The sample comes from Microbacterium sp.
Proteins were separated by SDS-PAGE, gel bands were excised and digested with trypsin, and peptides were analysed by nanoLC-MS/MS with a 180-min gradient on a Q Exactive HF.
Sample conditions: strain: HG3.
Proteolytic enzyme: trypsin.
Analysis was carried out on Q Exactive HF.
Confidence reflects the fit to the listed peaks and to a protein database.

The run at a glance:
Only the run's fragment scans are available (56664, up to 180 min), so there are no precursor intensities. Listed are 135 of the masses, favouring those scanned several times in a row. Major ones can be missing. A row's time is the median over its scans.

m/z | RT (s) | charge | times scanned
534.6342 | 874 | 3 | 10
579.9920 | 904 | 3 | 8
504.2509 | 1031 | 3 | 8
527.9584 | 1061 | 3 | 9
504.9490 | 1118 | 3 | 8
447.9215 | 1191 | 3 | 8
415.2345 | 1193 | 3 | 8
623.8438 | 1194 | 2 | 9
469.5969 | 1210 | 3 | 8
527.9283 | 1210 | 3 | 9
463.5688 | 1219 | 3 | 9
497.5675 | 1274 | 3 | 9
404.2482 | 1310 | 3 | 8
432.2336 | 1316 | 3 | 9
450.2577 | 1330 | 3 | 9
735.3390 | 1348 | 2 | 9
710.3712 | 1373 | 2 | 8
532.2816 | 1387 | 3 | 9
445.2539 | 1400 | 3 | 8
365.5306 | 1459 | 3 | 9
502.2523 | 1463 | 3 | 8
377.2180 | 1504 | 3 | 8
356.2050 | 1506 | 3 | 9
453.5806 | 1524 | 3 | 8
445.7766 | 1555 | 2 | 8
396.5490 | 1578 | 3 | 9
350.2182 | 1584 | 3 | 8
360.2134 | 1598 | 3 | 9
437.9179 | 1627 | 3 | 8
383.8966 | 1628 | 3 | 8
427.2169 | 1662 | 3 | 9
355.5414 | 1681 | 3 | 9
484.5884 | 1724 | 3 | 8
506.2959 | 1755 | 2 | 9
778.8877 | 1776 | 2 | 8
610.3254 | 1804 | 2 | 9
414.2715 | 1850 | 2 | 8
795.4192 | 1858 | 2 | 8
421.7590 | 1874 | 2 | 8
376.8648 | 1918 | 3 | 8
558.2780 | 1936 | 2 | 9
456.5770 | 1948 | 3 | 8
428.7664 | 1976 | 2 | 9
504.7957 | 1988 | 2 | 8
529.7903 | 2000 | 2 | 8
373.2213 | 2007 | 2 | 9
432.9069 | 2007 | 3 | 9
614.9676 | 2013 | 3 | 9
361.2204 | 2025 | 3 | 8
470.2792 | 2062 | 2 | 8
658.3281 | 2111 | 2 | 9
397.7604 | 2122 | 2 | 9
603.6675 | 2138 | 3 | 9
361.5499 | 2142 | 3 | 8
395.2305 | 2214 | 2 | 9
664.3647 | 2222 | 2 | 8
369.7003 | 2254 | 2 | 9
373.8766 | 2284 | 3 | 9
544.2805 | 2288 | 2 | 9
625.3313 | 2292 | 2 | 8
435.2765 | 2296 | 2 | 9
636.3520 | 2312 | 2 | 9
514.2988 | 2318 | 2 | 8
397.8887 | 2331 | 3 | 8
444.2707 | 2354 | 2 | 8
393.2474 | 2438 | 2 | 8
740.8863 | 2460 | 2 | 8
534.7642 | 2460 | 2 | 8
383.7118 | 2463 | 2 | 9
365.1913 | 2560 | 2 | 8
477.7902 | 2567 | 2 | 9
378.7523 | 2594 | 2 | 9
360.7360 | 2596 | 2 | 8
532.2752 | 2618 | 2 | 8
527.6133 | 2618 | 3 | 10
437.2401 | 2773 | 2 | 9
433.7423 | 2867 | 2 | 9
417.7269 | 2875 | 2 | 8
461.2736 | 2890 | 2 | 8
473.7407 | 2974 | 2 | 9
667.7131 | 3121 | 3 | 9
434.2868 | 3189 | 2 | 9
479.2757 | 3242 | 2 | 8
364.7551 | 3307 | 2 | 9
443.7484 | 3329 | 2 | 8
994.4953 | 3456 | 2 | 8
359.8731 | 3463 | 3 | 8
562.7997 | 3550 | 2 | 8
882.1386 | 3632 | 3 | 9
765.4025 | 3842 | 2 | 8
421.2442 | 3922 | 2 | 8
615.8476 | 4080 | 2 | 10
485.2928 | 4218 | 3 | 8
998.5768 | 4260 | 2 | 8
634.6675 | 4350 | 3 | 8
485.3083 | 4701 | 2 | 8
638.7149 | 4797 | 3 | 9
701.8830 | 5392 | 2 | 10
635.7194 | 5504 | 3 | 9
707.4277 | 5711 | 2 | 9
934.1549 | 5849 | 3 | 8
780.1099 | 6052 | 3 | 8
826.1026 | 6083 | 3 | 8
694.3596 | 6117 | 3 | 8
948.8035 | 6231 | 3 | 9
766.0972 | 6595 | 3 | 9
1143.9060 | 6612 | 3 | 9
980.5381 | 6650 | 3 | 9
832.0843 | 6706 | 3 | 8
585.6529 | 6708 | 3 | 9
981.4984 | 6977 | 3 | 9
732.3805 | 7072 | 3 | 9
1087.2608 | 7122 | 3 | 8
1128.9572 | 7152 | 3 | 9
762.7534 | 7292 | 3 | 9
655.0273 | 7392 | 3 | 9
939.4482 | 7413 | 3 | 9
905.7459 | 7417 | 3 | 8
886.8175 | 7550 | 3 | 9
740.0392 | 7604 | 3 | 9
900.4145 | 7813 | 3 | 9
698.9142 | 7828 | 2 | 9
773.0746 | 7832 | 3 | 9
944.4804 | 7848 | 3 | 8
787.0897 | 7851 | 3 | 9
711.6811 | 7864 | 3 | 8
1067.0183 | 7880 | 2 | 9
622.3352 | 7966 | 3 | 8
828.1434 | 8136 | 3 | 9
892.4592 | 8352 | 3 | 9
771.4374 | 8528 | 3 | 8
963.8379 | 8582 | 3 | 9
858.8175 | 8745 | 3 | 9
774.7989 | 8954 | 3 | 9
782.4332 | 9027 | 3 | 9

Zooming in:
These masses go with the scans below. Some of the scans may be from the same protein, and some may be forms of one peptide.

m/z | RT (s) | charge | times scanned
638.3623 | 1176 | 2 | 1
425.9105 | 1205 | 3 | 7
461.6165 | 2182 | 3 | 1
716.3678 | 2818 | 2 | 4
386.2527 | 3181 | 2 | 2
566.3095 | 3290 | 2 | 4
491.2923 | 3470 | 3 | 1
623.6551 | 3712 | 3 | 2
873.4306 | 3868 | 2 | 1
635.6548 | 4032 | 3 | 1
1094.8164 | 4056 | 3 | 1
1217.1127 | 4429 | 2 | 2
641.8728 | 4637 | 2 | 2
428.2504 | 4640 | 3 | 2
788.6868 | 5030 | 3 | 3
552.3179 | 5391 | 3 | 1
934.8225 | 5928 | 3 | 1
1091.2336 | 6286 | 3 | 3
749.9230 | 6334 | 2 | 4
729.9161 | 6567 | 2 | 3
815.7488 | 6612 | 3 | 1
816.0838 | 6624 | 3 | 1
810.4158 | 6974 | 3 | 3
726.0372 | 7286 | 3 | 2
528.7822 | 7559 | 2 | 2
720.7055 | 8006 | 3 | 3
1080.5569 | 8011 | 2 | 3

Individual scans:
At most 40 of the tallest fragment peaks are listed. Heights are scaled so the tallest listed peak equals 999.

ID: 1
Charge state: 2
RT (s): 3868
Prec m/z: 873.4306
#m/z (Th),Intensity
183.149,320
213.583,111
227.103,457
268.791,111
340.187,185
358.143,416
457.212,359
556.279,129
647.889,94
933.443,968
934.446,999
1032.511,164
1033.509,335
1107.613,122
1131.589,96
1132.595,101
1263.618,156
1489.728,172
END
ID: ASVPEMVVPYGDTAPGR
How sure: toss-up
Other contenders: -
From: Amine oxidase (PWF71_11830, A0AAJ5V9W1, Microbacterium maritypicum), if the peptide is right
Peak identities:
933.443 → y9
1032.511 → y10
1131.589 → y11
358.143 → internal-PEM
457.212 → internal-VPEM
556.279 → internal-PEMVV
934.446 → y9 13C
1132.595 → y11 13C

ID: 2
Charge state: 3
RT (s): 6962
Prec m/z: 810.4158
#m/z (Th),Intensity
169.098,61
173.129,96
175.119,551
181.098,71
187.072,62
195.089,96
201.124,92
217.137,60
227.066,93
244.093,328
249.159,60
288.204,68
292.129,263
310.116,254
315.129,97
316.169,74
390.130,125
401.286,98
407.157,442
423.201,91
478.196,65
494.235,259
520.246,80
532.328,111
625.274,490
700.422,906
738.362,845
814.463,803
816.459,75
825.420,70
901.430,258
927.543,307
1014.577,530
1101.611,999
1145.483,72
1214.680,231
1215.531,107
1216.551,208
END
ID: GHDIAMIYQDALSSLNPAMLIR
How sure: near certain
Other contenders: -
From: ABC transporter (MLI01_02760, A0A4Y4B0V5, Microbacterium maritypicum)
Peak identities:
175.119 → y1
288.204 → y2
401.286 → y3
532.328 → y4
700.422 → y6
814.463 → y7
927.543 → y8
1014.577 → y9
1101.611 → y10
1214.680 → y11
195.089 → b2
310.116 → b3
423.201 → b4
494.235 → b5
625.274 → b6
738.362 → b7
901.430 → b8
1215.531 → b11
169.098 → internal-PA
173.129 → internal-LS-CO
187.072 → internal-DA
201.124 → internal-LS
244.093 → internal-QD
292.129 → internal-YQ
315.129 → internal-QDA
316.169 → internal-IAM
407.157 → internal-YQD
478.196 → internal-YQDA

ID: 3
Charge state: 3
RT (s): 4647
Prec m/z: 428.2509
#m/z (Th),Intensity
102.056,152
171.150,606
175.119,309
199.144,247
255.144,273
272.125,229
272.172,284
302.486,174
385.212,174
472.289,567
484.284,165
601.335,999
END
ID: VVVGDLVESLPR
How sure: very likely
Other contenders: -
Peak identities:
175.119 → y1
272.172 → y2
472.289 → y4
601.335 → y5
199.144 → b2
255.144 → y2-NH3
171.150 → a2
272.125 → internal-VGD
385.212 → internal-VGDL
102.056 → E immonium

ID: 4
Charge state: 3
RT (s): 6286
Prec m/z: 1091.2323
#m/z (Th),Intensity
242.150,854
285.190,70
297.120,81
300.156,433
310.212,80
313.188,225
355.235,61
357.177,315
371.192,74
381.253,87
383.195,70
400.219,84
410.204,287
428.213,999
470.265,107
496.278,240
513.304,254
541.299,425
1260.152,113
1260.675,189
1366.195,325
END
ID: GALADIPDPALQASLYETGGASAISVLTEERR
How sure: toss-up
Other contenders: -
Peak identities:
1260.675 → y11
1260.152 → y24++
1366.195 → y26++
242.150 → b3
313.188 → b4
428.213 → b5
541.299 → b6
410.204 → b5-H2O
285.190 → a4
400.219 → a5
513.304 → a6
300.156 → internal-LAD
371.192 → internal-ALAD

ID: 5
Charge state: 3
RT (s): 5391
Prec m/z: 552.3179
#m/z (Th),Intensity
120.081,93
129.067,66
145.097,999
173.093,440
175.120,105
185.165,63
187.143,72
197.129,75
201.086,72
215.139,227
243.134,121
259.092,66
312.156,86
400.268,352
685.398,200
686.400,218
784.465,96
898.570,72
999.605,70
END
ID: TAEELLTLVGLDPKR
How sure: very likely
Other contenders: -
From: ABC transporter (MLI01_02760, A0A4Y4B0V5, Microbacterium maritypicum)
Peak identities:
175.120 → y1
400.268 → y3
685.398 → y6
784.465 → y7
173.093 → b2
145.097 → a2
187.143 → internal-LT-CO
197.129 → internal-LT-H2O
201.086 → internal-AE
215.139 → internal-LT
243.134 → internal-EL
259.092 → internal-EE

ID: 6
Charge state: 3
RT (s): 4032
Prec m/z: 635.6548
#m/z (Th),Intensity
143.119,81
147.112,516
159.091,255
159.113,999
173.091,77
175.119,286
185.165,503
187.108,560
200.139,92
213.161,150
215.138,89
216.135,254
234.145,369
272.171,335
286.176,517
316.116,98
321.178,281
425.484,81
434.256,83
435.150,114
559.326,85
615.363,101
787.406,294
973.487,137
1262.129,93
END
ID: SVVIVDGFDWGDSQKPR
How sure: very likely
Other contenders: -
Peak identities:
175.119 → y1
272.171 → y2
615.363 → y5
787.406 → y7
973.487 → y8
187.108 → b2
286.176 → b3
159.113 → a2
185.165 → internal-VI-CO
213.161 → internal-VI
435.150 → internal-DGFD
159.091 → W immonium

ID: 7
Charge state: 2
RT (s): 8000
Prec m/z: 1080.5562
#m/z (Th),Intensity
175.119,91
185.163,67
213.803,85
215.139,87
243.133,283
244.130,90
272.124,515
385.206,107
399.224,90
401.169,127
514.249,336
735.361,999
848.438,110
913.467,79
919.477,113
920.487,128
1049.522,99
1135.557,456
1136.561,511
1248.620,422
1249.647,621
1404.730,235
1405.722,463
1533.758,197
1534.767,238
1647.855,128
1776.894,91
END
ID: DGVIEIEGVISEALPNAMFR
How sure: near certain
Other contenders: -
From: Translation initiation factor IF-1 (infA, A0ACD4B4R9, Microbacterium maritypicum)
Peak identities:
175.119 → y1
735.361 → y6
848.438 → y7
919.477 → y8
1135.557 → y10
1248.620 → y11
1404.730 → y13
1533.758 → y14
272.124 → b3
385.206 → b4
514.249 → b5
244.130 → a3
215.139 → internal-IE-CO
243.133 → internal-IE
399.224 → internal-GVIE
920.487 → y8 13C
1136.561 → y10 13C
1534.767 → y14 13C

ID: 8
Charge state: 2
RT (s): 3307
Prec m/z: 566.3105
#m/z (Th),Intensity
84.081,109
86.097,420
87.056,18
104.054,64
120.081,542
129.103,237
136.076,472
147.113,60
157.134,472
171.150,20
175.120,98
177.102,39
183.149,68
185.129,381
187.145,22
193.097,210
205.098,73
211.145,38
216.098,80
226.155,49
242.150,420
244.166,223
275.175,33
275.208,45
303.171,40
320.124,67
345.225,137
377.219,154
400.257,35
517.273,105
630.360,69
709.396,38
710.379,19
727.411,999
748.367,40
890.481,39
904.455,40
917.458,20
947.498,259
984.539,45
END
ID: ALGYPLGDAVR
How sure: near certain
Other contenders: -
Peak identities:
175.120 → y1
345.225 → y3
517.273 → y5
630.360 → y6
727.411 → y7
890.481 → y8
947.498 → y9
185.129 → b2
242.150 → b3
709.396 → y7-H2O
710.379 → y7-NH3
157.134 → a2
183.149 → internal-PL-CO
211.145 → internal-PL
86.097 → L/I immonium
136.076 → Y immonium

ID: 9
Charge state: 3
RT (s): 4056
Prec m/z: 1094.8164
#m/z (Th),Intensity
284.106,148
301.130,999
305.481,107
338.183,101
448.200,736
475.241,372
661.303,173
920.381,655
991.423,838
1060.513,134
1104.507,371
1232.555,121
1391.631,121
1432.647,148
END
ID: YHFISQQGVEAMSNEEAEQLAGSDADHYR
How sure: very likely
Other contenders: -
Peak identities:
338.183 → y2
475.241 → y3
661.303 → y5
920.381 → y8
991.423 → y9
1104.507 → y10
1232.555 → y11
1432.647 → y13
301.130 → b2
448.200 → b3
1060.513 → b9
1391.631 → b12

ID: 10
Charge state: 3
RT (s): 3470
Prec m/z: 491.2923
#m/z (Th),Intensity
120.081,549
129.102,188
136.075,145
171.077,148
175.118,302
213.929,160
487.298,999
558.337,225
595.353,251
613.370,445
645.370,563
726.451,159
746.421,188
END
ID: RLEITLTSAGAALR
How sure: very likely
Other contenders: -
Peak identities:
175.118 → y1
487.298 → y5
558.337 → y6
645.370 → y7
746.421 → y8
613.370 → b5
726.451 → b6
595.353 → b5-H2O

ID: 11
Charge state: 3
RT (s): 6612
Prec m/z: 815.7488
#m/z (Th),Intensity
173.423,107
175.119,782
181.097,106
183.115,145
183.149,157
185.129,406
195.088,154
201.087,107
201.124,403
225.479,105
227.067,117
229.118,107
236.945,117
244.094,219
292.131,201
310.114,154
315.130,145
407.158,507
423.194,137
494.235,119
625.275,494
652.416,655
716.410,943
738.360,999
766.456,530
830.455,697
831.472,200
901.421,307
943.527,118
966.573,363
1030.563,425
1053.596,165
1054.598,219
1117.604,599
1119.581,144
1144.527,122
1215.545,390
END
Compared with scan 2, this peptide measures about 16.00 Da heavier. Recurring here: that scan's b3, b4, b5, b6, b7, b8, b11 and y1. Moved by the same mass: scan 2's y6 to 716.410, y7 to 830.455, y9 to 1030.563, y10 to 1117.604.
ID: GHDIAMIYQDALSSLNPAM[Oxidation]LIR
How sure: near certain
Other contenders: -
From: ABC transporter (MLI01_02760, A0A4Y4B0V5, Microbacterium maritypicum)
Peak identities:
175.119 → y1
716.410 → y6
830.455 → y7
1030.563 → y9
1117.604 → y10
195.088 → b2
310.114 → b3
423.194 → b4
494.235 → b5
625.275 → b6
738.360 → b7
901.421 → b8
1215.545 → b11
652.416 → y6-CH4SO
766.456 → y7-CH4SO
966.573 → y9-CH4SO
1053.596 → y10-CH4SO
185.129 → internal-IA
201.124 → internal-LS
229.118 → internal-DI
244.094 → internal-QD
292.131 → internal-YQ
315.130 → internal-QDA
407.158 → internal-YQD

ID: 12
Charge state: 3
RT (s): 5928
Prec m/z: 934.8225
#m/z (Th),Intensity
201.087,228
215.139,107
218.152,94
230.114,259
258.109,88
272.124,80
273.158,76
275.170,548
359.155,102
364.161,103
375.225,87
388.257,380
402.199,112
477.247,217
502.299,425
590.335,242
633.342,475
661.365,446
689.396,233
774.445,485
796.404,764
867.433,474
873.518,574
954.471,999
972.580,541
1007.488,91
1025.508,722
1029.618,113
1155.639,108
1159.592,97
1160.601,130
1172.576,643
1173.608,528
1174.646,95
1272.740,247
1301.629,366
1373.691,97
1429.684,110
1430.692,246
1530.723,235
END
ID: ALPEHLIVVGSGVTGAEFASAYMNLGAK
How sure: near certain
Other contenders: -
From: NAD(P)H-quinone dehydrogenase (F6W70_15255, A0AAD3ZYS6, Microbacterium maritypicum)
Peak identities:
218.152 → y2
275.170 → y3
388.257 → y4
502.299 → y5
633.342 → y6
796.404 → y7
867.433 → y8
954.471 → y9
1025.508 → y10
1172.576 → y11
1301.629 → y12
1429.684 → y14
1530.723 → y15
661.365 → b6
774.445 → b7
873.518 → b8
972.580 → b9
1029.618 → b10
1272.740 → b13
1007.488 → y10-H2O
1155.639 → b12-H2O
201.087 → internal-AE
230.114 → internal-TGA
258.109 → internal-GAE
359.155 → internal-TGAE
364.161 → internal-PEH
477.247 → internal-LPEH
689.396 → internal-PEHLIV

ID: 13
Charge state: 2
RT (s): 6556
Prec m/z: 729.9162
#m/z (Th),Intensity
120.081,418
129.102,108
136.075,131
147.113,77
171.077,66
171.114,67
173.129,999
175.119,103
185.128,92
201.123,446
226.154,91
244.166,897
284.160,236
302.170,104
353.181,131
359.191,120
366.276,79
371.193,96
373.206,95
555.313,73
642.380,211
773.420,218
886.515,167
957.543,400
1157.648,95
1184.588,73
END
ID: SITSLAIMGLLDPK
How sure: near certain
Other contenders: -
From: ABC transporter (MLI01_02760, A0A4Y4B0V5, Microbacterium maritypicum)
Peak identities:
147.113 → y1
244.166 → y2
359.191 → y3
642.380 → y6
773.420 → y7
886.515 → y8
957.543 → y9
1157.648 → y11
201.123 → b2
302.170 → b3
129.102 → y1-H2O
226.154 → y2-H2O
284.160 → b3-H2O
371.193 → b4-H2O
555.313 → b6-H2O
173.129 → a2
171.114 → internal-GL
185.128 → internal-LA
373.206 → internal-TSLA

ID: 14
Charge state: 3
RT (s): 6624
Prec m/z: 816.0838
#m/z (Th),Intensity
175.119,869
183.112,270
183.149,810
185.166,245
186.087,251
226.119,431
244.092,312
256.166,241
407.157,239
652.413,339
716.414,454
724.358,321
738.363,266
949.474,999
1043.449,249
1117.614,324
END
ID: GHDIAMIYQDALSSLNPAM[Oxidation]LIR as its M+1 isotope
How sure: toss-up
Other contenders: -
From: ABC transporter (MLI01_02760, A0A4Y4B0V5, Microbacterium maritypicum), if the peptide is right
Peak identities:
175.119 → y1
716.414 → y6
1117.614 → y10
738.363 → b7
949.474 → b18++
652.413 → y6-CH4SO
244.092 → internal-QD
407.157 → internal-YQD

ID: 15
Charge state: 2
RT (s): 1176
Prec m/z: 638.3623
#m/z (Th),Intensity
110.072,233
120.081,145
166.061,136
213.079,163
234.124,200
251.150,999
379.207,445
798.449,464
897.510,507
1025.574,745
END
ID: LHQVSGVVPSPR
How sure: very likely
Other contenders: -
From: ABC transporter (MLI01_02760, A0A4Y4B0V5, Microbacterium maritypicum)
Peak identities:
798.449 → y8
897.510 → y9
1025.574 → y10
251.150 → b2
379.207 → b3
110.072 → H immonium

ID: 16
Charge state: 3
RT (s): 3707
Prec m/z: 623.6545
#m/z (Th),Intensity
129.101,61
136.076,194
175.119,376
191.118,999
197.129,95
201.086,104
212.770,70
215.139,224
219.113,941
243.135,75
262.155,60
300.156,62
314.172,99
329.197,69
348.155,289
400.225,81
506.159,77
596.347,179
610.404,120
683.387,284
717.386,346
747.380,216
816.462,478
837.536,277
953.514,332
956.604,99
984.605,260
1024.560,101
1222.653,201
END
ID: FAELADPTAHVSNVLER
How sure: near certain
Other contenders: -
Peak identities:
175.119 → y1
717.386 → y6
816.462 → y7
953.514 → y8
1024.560 → y9
1222.653 → y11
219.113 → b2
348.155 → b3
191.118 → a2
201.086 → internal-AE
215.139 → internal-EL-CO
243.135 → internal-EL
300.156 → internal-LAD
314.172 → internal-AEL

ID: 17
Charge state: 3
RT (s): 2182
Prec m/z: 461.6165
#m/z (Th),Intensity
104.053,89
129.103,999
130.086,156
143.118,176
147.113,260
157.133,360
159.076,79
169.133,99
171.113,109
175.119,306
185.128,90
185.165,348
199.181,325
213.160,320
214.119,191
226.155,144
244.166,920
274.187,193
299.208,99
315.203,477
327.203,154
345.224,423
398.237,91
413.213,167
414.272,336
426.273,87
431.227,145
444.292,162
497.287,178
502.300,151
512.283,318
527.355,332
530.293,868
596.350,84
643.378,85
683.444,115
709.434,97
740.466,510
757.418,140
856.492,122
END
ID: KGSGTVIGGVIVAPK
How sure: near certain
Other contenders: -
From: NAD(P)H-quinone dehydrogenase (F6W70_15255, A0AAD3ZYS6, Microbacterium maritypicum)
Peak identities:
147.113 → y1
244.166 → y2
315.203 → y3
414.272 → y4
527.355 → y5
683.444 → y7
740.466 → y8
431.227 → b5
530.293 → b6
643.378 → b7
757.418 → b9
856.492 → b10
129.103 → y1-H2O
130.086 → y1-NH3
226.155 → y2-H2O
413.213 → b5-H2O
512.283 → b6-H2O
502.300 → a6
143.118 → internal-IG-CO
159.076 → internal-GT
171.113 → internal-IG
185.165 → internal-VI-CO
213.160 → internal-VI
214.119 → internal-GGV
327.203 → internal-VIGG

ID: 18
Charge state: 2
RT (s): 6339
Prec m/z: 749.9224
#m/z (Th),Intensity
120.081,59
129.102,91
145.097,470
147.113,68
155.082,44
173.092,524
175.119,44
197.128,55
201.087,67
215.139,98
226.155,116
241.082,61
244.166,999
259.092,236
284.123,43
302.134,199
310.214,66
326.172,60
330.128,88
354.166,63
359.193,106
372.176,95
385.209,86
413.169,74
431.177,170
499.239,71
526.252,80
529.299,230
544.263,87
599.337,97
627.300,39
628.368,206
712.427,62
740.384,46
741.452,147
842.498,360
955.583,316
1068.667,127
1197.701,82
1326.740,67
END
Compared with scan 5, this peptide measures about 156.10 Da lighter. The peaks in common include that scan's b2. Moved by the same mass: that scan's y3 to 244.166 (y2 here), y6 to 529.299 (y5 here), y7 to 628.368 (y6 here).
ID: TAEELLTLVGLDPK
How sure: near certain
Other contenders: -
From: ABC transporter (MLI01_02760, A0A4Y4B0V5, Microbacterium maritypicum)
Peak identities:
147.113 → y1
244.166 → y2
359.193 → y3
529.299 → y5
628.368 → y6
741.452 → y7
842.498 → y8
955.583 → y9
1068.667 → y10
1197.701 → y11
173.092 → b2
302.134 → b3
431.177 → b4
544.263 → b5
129.102 → y1-H2O
226.155 → y2-H2O
155.082 → b2-H2O
284.123 → b3-H2O
413.169 → b4-H2O
526.252 → b5-H2O
740.384 → b7-H2O
145.097 → a2
197.128 → internal-LT-H2O
201.087 → internal-AE
215.139 → internal-LT
241.082 → internal-EE-H2O
259.092 → internal-EE
326.172 → internal-LDP
330.128 → internal-AEE
354.166 → internal-EEL-H2O
372.176 → internal-EEL
385.209 → internal-VGLD

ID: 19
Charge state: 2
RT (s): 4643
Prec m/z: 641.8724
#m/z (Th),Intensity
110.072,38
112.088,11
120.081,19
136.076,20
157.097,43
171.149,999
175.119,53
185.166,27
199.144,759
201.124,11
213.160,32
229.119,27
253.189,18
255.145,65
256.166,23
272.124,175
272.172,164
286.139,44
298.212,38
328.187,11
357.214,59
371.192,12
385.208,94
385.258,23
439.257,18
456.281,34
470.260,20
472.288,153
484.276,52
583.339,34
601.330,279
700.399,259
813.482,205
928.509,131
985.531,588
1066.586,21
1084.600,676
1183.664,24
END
The same neutral mass as scan 3, at another charge and at about the same time. Shared peaks include scan 3's b2, y1, y2, y4 and y5.
ID: VVVGDLVESLPR
How sure: near certain
Other contenders: -
Peak identities:
175.119 → y1
272.172 → y2
385.258 → y3
472.288 → y4
601.330 → y5
700.399 → y6
813.482 → y7
928.509 → y8
985.531 → y9
1084.600 → y10
1183.664 → y11
199.144 → b2
298.212 → b3
470.260 → b5
583.339 → b6
255.145 → y2-NH3
1066.586 → y10-H2O
171.149 → a2
157.097 → internal-VG
185.166 → internal-LV-CO
201.124 → internal-SL
213.160 → internal-LV
229.119 → internal-DL
256.166 → internal-VVG
272.124 → internal-VGD
286.139 → internal-GDL
328.187 → internal-DLV
371.192 → internal-VVGD
385.208 → internal-VGDL
112.088 → R-NH3 immonium

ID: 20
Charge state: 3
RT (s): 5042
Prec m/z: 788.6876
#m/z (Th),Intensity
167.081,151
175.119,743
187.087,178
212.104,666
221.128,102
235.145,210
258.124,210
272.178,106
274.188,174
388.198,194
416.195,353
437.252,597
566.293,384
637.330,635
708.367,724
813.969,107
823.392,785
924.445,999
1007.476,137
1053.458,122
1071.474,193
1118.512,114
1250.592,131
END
ID: GTAWLDTGTFDQM[Oxidation]TDAAEYVR
How sure: near certain
Other contenders: -
Peak identities:
175.119 → y1
274.188 → y2
437.252 → y3
566.293 → y4
637.330 → y5
708.367 → y6
823.392 → y7
924.445 → y8
1071.474 → y9
416.195 → b4
1007.476 → y9-CH4SO
1053.458 → y9-H2O
212.104 → b3-H2O
388.198 → a4
258.124 → internal-AW

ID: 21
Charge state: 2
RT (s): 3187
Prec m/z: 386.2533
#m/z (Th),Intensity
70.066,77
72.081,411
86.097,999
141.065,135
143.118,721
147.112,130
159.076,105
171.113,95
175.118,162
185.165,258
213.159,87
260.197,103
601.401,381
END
ID: AVVELLK
How sure: very likely
Other contenders: -
From: Metal-sensitive transcriptional regulator (NMQ05_13340, A0ACD4B334, Microbacterium maritypicum)
Peak identities:
147.112 → y1
260.197 → y2
601.401 → y5
171.113 → b2
143.118 → a2
72.081 → V immonium
86.097 → L/I immonium

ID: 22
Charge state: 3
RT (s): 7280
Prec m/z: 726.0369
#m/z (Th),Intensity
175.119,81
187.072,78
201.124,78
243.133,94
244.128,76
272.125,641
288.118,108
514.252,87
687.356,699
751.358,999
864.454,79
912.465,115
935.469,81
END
Relative to scan 7, the neutral mass is about 15.99 Da heavier. Recurring here: that scan's b3, b5 and y1. Moved by the same mass: scan 7's y6 to 751.358, y8 to 935.469.
ID: DGVIEIEGVISEALPNAM[Oxidation]FR
How sure: very likely
Other contenders: -
From: Translation initiation factor IF-1 (infA, A0ACD4B4R9, Microbacterium maritypicum)
Peak identities:
175.119 → y1
751.358 → y6
864.454 → y7
935.469 → y8
272.125 → b3
514.252 → b5
912.465 → b9
687.356 → y6-CH4SO
244.128 → a3
187.072 → internal-EG
201.124 → internal-IS
243.133 → internal-IE
288.118 → internal-SEA

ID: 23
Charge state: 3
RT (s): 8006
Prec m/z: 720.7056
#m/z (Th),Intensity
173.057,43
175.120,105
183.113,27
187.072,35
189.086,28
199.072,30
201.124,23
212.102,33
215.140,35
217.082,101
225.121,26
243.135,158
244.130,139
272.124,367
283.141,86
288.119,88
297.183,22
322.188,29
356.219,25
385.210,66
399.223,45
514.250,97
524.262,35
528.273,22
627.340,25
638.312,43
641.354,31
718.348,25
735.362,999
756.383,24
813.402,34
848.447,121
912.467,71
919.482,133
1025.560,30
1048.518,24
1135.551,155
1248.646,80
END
The same neutral mass as scan 7, in a different charge state and at about the same time. Shared peaks include scan 7's b4, b5, y1, y6, y7, y8, y10 and y11.
ID: DGVIEIEGVISEALPNAMFR
How sure: near certain
Other contenders: -
From: Translation initiation factor IF-1 (infA, A0ACD4B4R9, Microbacterium maritypicum)
Peak identities:
175.120 → y1
322.188 → y2
524.262 → y4
638.312 → y5
735.362 → y6
848.447 → y7
919.482 → y8
1048.518 → y9
1135.551 → y10
1248.646 → y11
173.057 → b2
272.124 → b3
385.210 → b4
514.250 → b5
627.340 → b6
756.383 → b7
813.402 → b8
912.467 → b9
1025.560 → b10
718.348 → y6-NH3
244.130 → a3
183.113 → internal-IS-H2O
187.072 → internal-EG
189.086 → internal-SE-CO
199.072 → internal-SE-H2O
201.124 → internal-IS
212.102 → internal-PN
215.140 → internal-IE-CO
217.082 → internal-SE
243.135 → internal-IE
283.141 → internal-PNA
288.119 → internal-SEA
356.219 → internal-IEI
399.223 → internal-GVIE

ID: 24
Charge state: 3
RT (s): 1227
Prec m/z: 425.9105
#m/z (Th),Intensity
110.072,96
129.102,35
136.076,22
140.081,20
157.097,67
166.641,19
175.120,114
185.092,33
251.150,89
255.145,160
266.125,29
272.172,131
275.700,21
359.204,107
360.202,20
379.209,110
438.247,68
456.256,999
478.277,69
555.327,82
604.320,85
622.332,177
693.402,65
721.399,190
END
ID: LHQVSGVVPSPR
How sure: near certain
Other contenders: -
From: ABC transporter (MLI01_02760, A0A4Y4B0V5, Microbacterium maritypicum)
Peak identities:
175.120 → y1
272.172 → y2
359.204 → y3
456.256 → y4
555.327 → y5
251.150 → b2
379.209 → b3
478.277 → b4
622.332 → b6
721.399 → b7
255.145 → y2-NH3
438.247 → y4-H2O
693.402 → y7-H2O
604.320 → b6-H2O
129.102 → internal-GV-CO
157.097 → internal-GV
185.092 → internal-PS
266.125 → internal-HQ
110.072 → H immonium

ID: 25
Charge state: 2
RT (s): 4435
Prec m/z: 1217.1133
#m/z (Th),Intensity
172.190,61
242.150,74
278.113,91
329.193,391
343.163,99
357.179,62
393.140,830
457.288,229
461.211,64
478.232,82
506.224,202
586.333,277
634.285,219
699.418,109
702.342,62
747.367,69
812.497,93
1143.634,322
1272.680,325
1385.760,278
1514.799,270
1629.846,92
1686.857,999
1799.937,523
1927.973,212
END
ID: YNDIQIGDEIETTELIEKPRG
How sure: near certain
Other contenders: -
Peak identities:
329.193 → y3
457.288 → y4
586.333 → y5
699.418 → y6
812.497 → y7
1143.634 → y10
1272.680 → y11
1385.760 → y12
1514.799 → y13
1629.846 → y14
1686.857 → y15
1799.937 → y16
278.113 → b2
393.140 → b3
506.224 → b4
634.285 → b5
747.367 → b6
478.232 → a4
242.150 → internal-IQ
343.163 → internal-NDI
357.179 → internal-DIQ

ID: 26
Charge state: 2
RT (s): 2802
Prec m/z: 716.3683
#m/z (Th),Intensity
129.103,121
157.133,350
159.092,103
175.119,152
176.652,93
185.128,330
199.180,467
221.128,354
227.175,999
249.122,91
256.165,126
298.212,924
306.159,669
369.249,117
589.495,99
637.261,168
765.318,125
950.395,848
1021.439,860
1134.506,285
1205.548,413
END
ID: LLALAGQQSEDMR
How sure: near certain
Other contenders: -
From: NAD(P)H-quinone dehydrogenase (F6W70_15255, A0AAD3ZYS6, Microbacterium maritypicum)
Peak identities:
175.119 → y1
306.159 → y2
637.261 → y5
765.318 → y6
950.395 → y8
1021.439 → y9
1134.506 → y10
1205.548 → y11
227.175 → b2
298.212 → b3
199.180 → a2
157.133 → internal-LA-CO
185.128 → internal-LA
256.165 → internal-ALA
369.249 → internal-LALA

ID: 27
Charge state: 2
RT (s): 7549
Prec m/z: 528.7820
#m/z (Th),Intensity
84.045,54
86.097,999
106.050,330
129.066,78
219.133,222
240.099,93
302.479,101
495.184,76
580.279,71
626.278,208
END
ID: RPDARQGGIS
How sure: toss-up
Other contenders: -
From: VWA domain-containing protein (F6W70_16465, A0A4Y4B5K8, Microbacterium maritypicum), if the peptide is right
Peak identities:
106.050 → y1
219.133 → y2
84.045 → Q-NH3 immonium
86.097 → L/I immonium

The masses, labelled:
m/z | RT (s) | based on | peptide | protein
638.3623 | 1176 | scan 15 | LHQVSGVVPSPR | ABC transporter (A0A4Y4B0V5)
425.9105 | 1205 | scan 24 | LHQVSGVVPSPR | ABC transporter (A0A4Y4B0V5)
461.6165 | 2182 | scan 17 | KGSGTVIGGVIVAPK | NAD(P)H-quinone dehydrogenase (A0AAD3ZYS6)
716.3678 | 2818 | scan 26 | LLALAGQQSEDMR | NAD(P)H-quinone dehydrogenase (A0AAD3ZYS6)
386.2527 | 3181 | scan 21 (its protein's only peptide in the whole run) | AVVELLK | Metal-sensitive transcriptional regulator (A0ACD4B334) (rests on one peptide)
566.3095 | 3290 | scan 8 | ALGYPLGDAVR | -
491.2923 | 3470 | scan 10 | RLEITLTSAGAALR | -
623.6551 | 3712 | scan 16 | FAELADPTAHVSNVLER | -
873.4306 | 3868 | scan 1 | ASVPEMVVPYGDTAPGR (uncertain) | Amine oxidase (A0AAJ5V9W1), if the peptide is right
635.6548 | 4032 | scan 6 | SVVIVDGFDWGDSQKPR | -
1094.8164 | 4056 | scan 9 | YHFISQQGVEAMSNEEAEQLAGSDADHYR | -
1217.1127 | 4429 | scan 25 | YNDIQIGDEIETTELIEKPRG | -
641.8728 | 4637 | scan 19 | VVVGDLVESLPR | -
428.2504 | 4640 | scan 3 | VVVGDLVESLPR | -
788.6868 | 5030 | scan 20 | GTAWLDTGTFDQM[Oxidation]TDAAEYVR | -
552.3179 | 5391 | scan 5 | TAEELLTLVGLDPKR | ABC transporter (A0A4Y4B0V5)
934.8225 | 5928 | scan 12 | ALPEHLIVVGSGVTGAEFASAYMNLGAK | NAD(P)H-quinone dehydrogenase (A0AAD3ZYS6)
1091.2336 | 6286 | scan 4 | GALADIPDPALQASLYETGGASAISVLTEERR (uncertain) | -
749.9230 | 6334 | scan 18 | TAEELLTLVGLDPK | ABC transporter (A0A4Y4B0V5)
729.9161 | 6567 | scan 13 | SITSLAIMGLLDPK | ABC transporter (A0A4Y4B0V5)
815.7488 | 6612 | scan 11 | GHDIAMIYQDALSSLNPAM[Oxidation]LIR | ABC transporter (A0A4Y4B0V5)
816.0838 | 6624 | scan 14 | GHDIAMIYQDALSSLNPAM[Oxidation]LIR as its M+1 isotope (uncertain) | ABC transporter (A0A4Y4B0V5), if the peptide is right
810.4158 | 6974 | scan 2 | GHDIAMIYQDALSSLNPAMLIR | ABC transporter (A0A4Y4B0V5)
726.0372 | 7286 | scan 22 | DGVIEIEGVISEALPNAM[Oxidation]FR | infA
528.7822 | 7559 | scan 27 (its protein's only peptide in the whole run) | RPDARQGGIS (uncertain) | VWA domain-containing protein (A0A4Y4B5K8), if the peptide is right (rests on one peptide)
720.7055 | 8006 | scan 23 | DGVIEIEGVISEALPNAMFR | infA
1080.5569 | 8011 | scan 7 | DGVIEIEGVISEALPNAMFR | infA

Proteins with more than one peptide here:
- Scans 2, 5, 11, 13, 15, 18 and 24: 5 peptides of ABC transporter (MLI01_02760, A0A4Y4B0V5, Microbacterium maritypicum). These scans cover residues 410-423, 450-471, 485-499 and 621-632 of its 683 residues. Scan 14 may belong here too.
- Scans 12, 17 and 26: 3 peptides of NAD(P)H-quinone dehydrogenase (F6W70_15255, A0AAD3ZYS6, Microbacterium maritypicum). These scans cover residues 106-118, 192-219 and 420-434 of its 482 residues.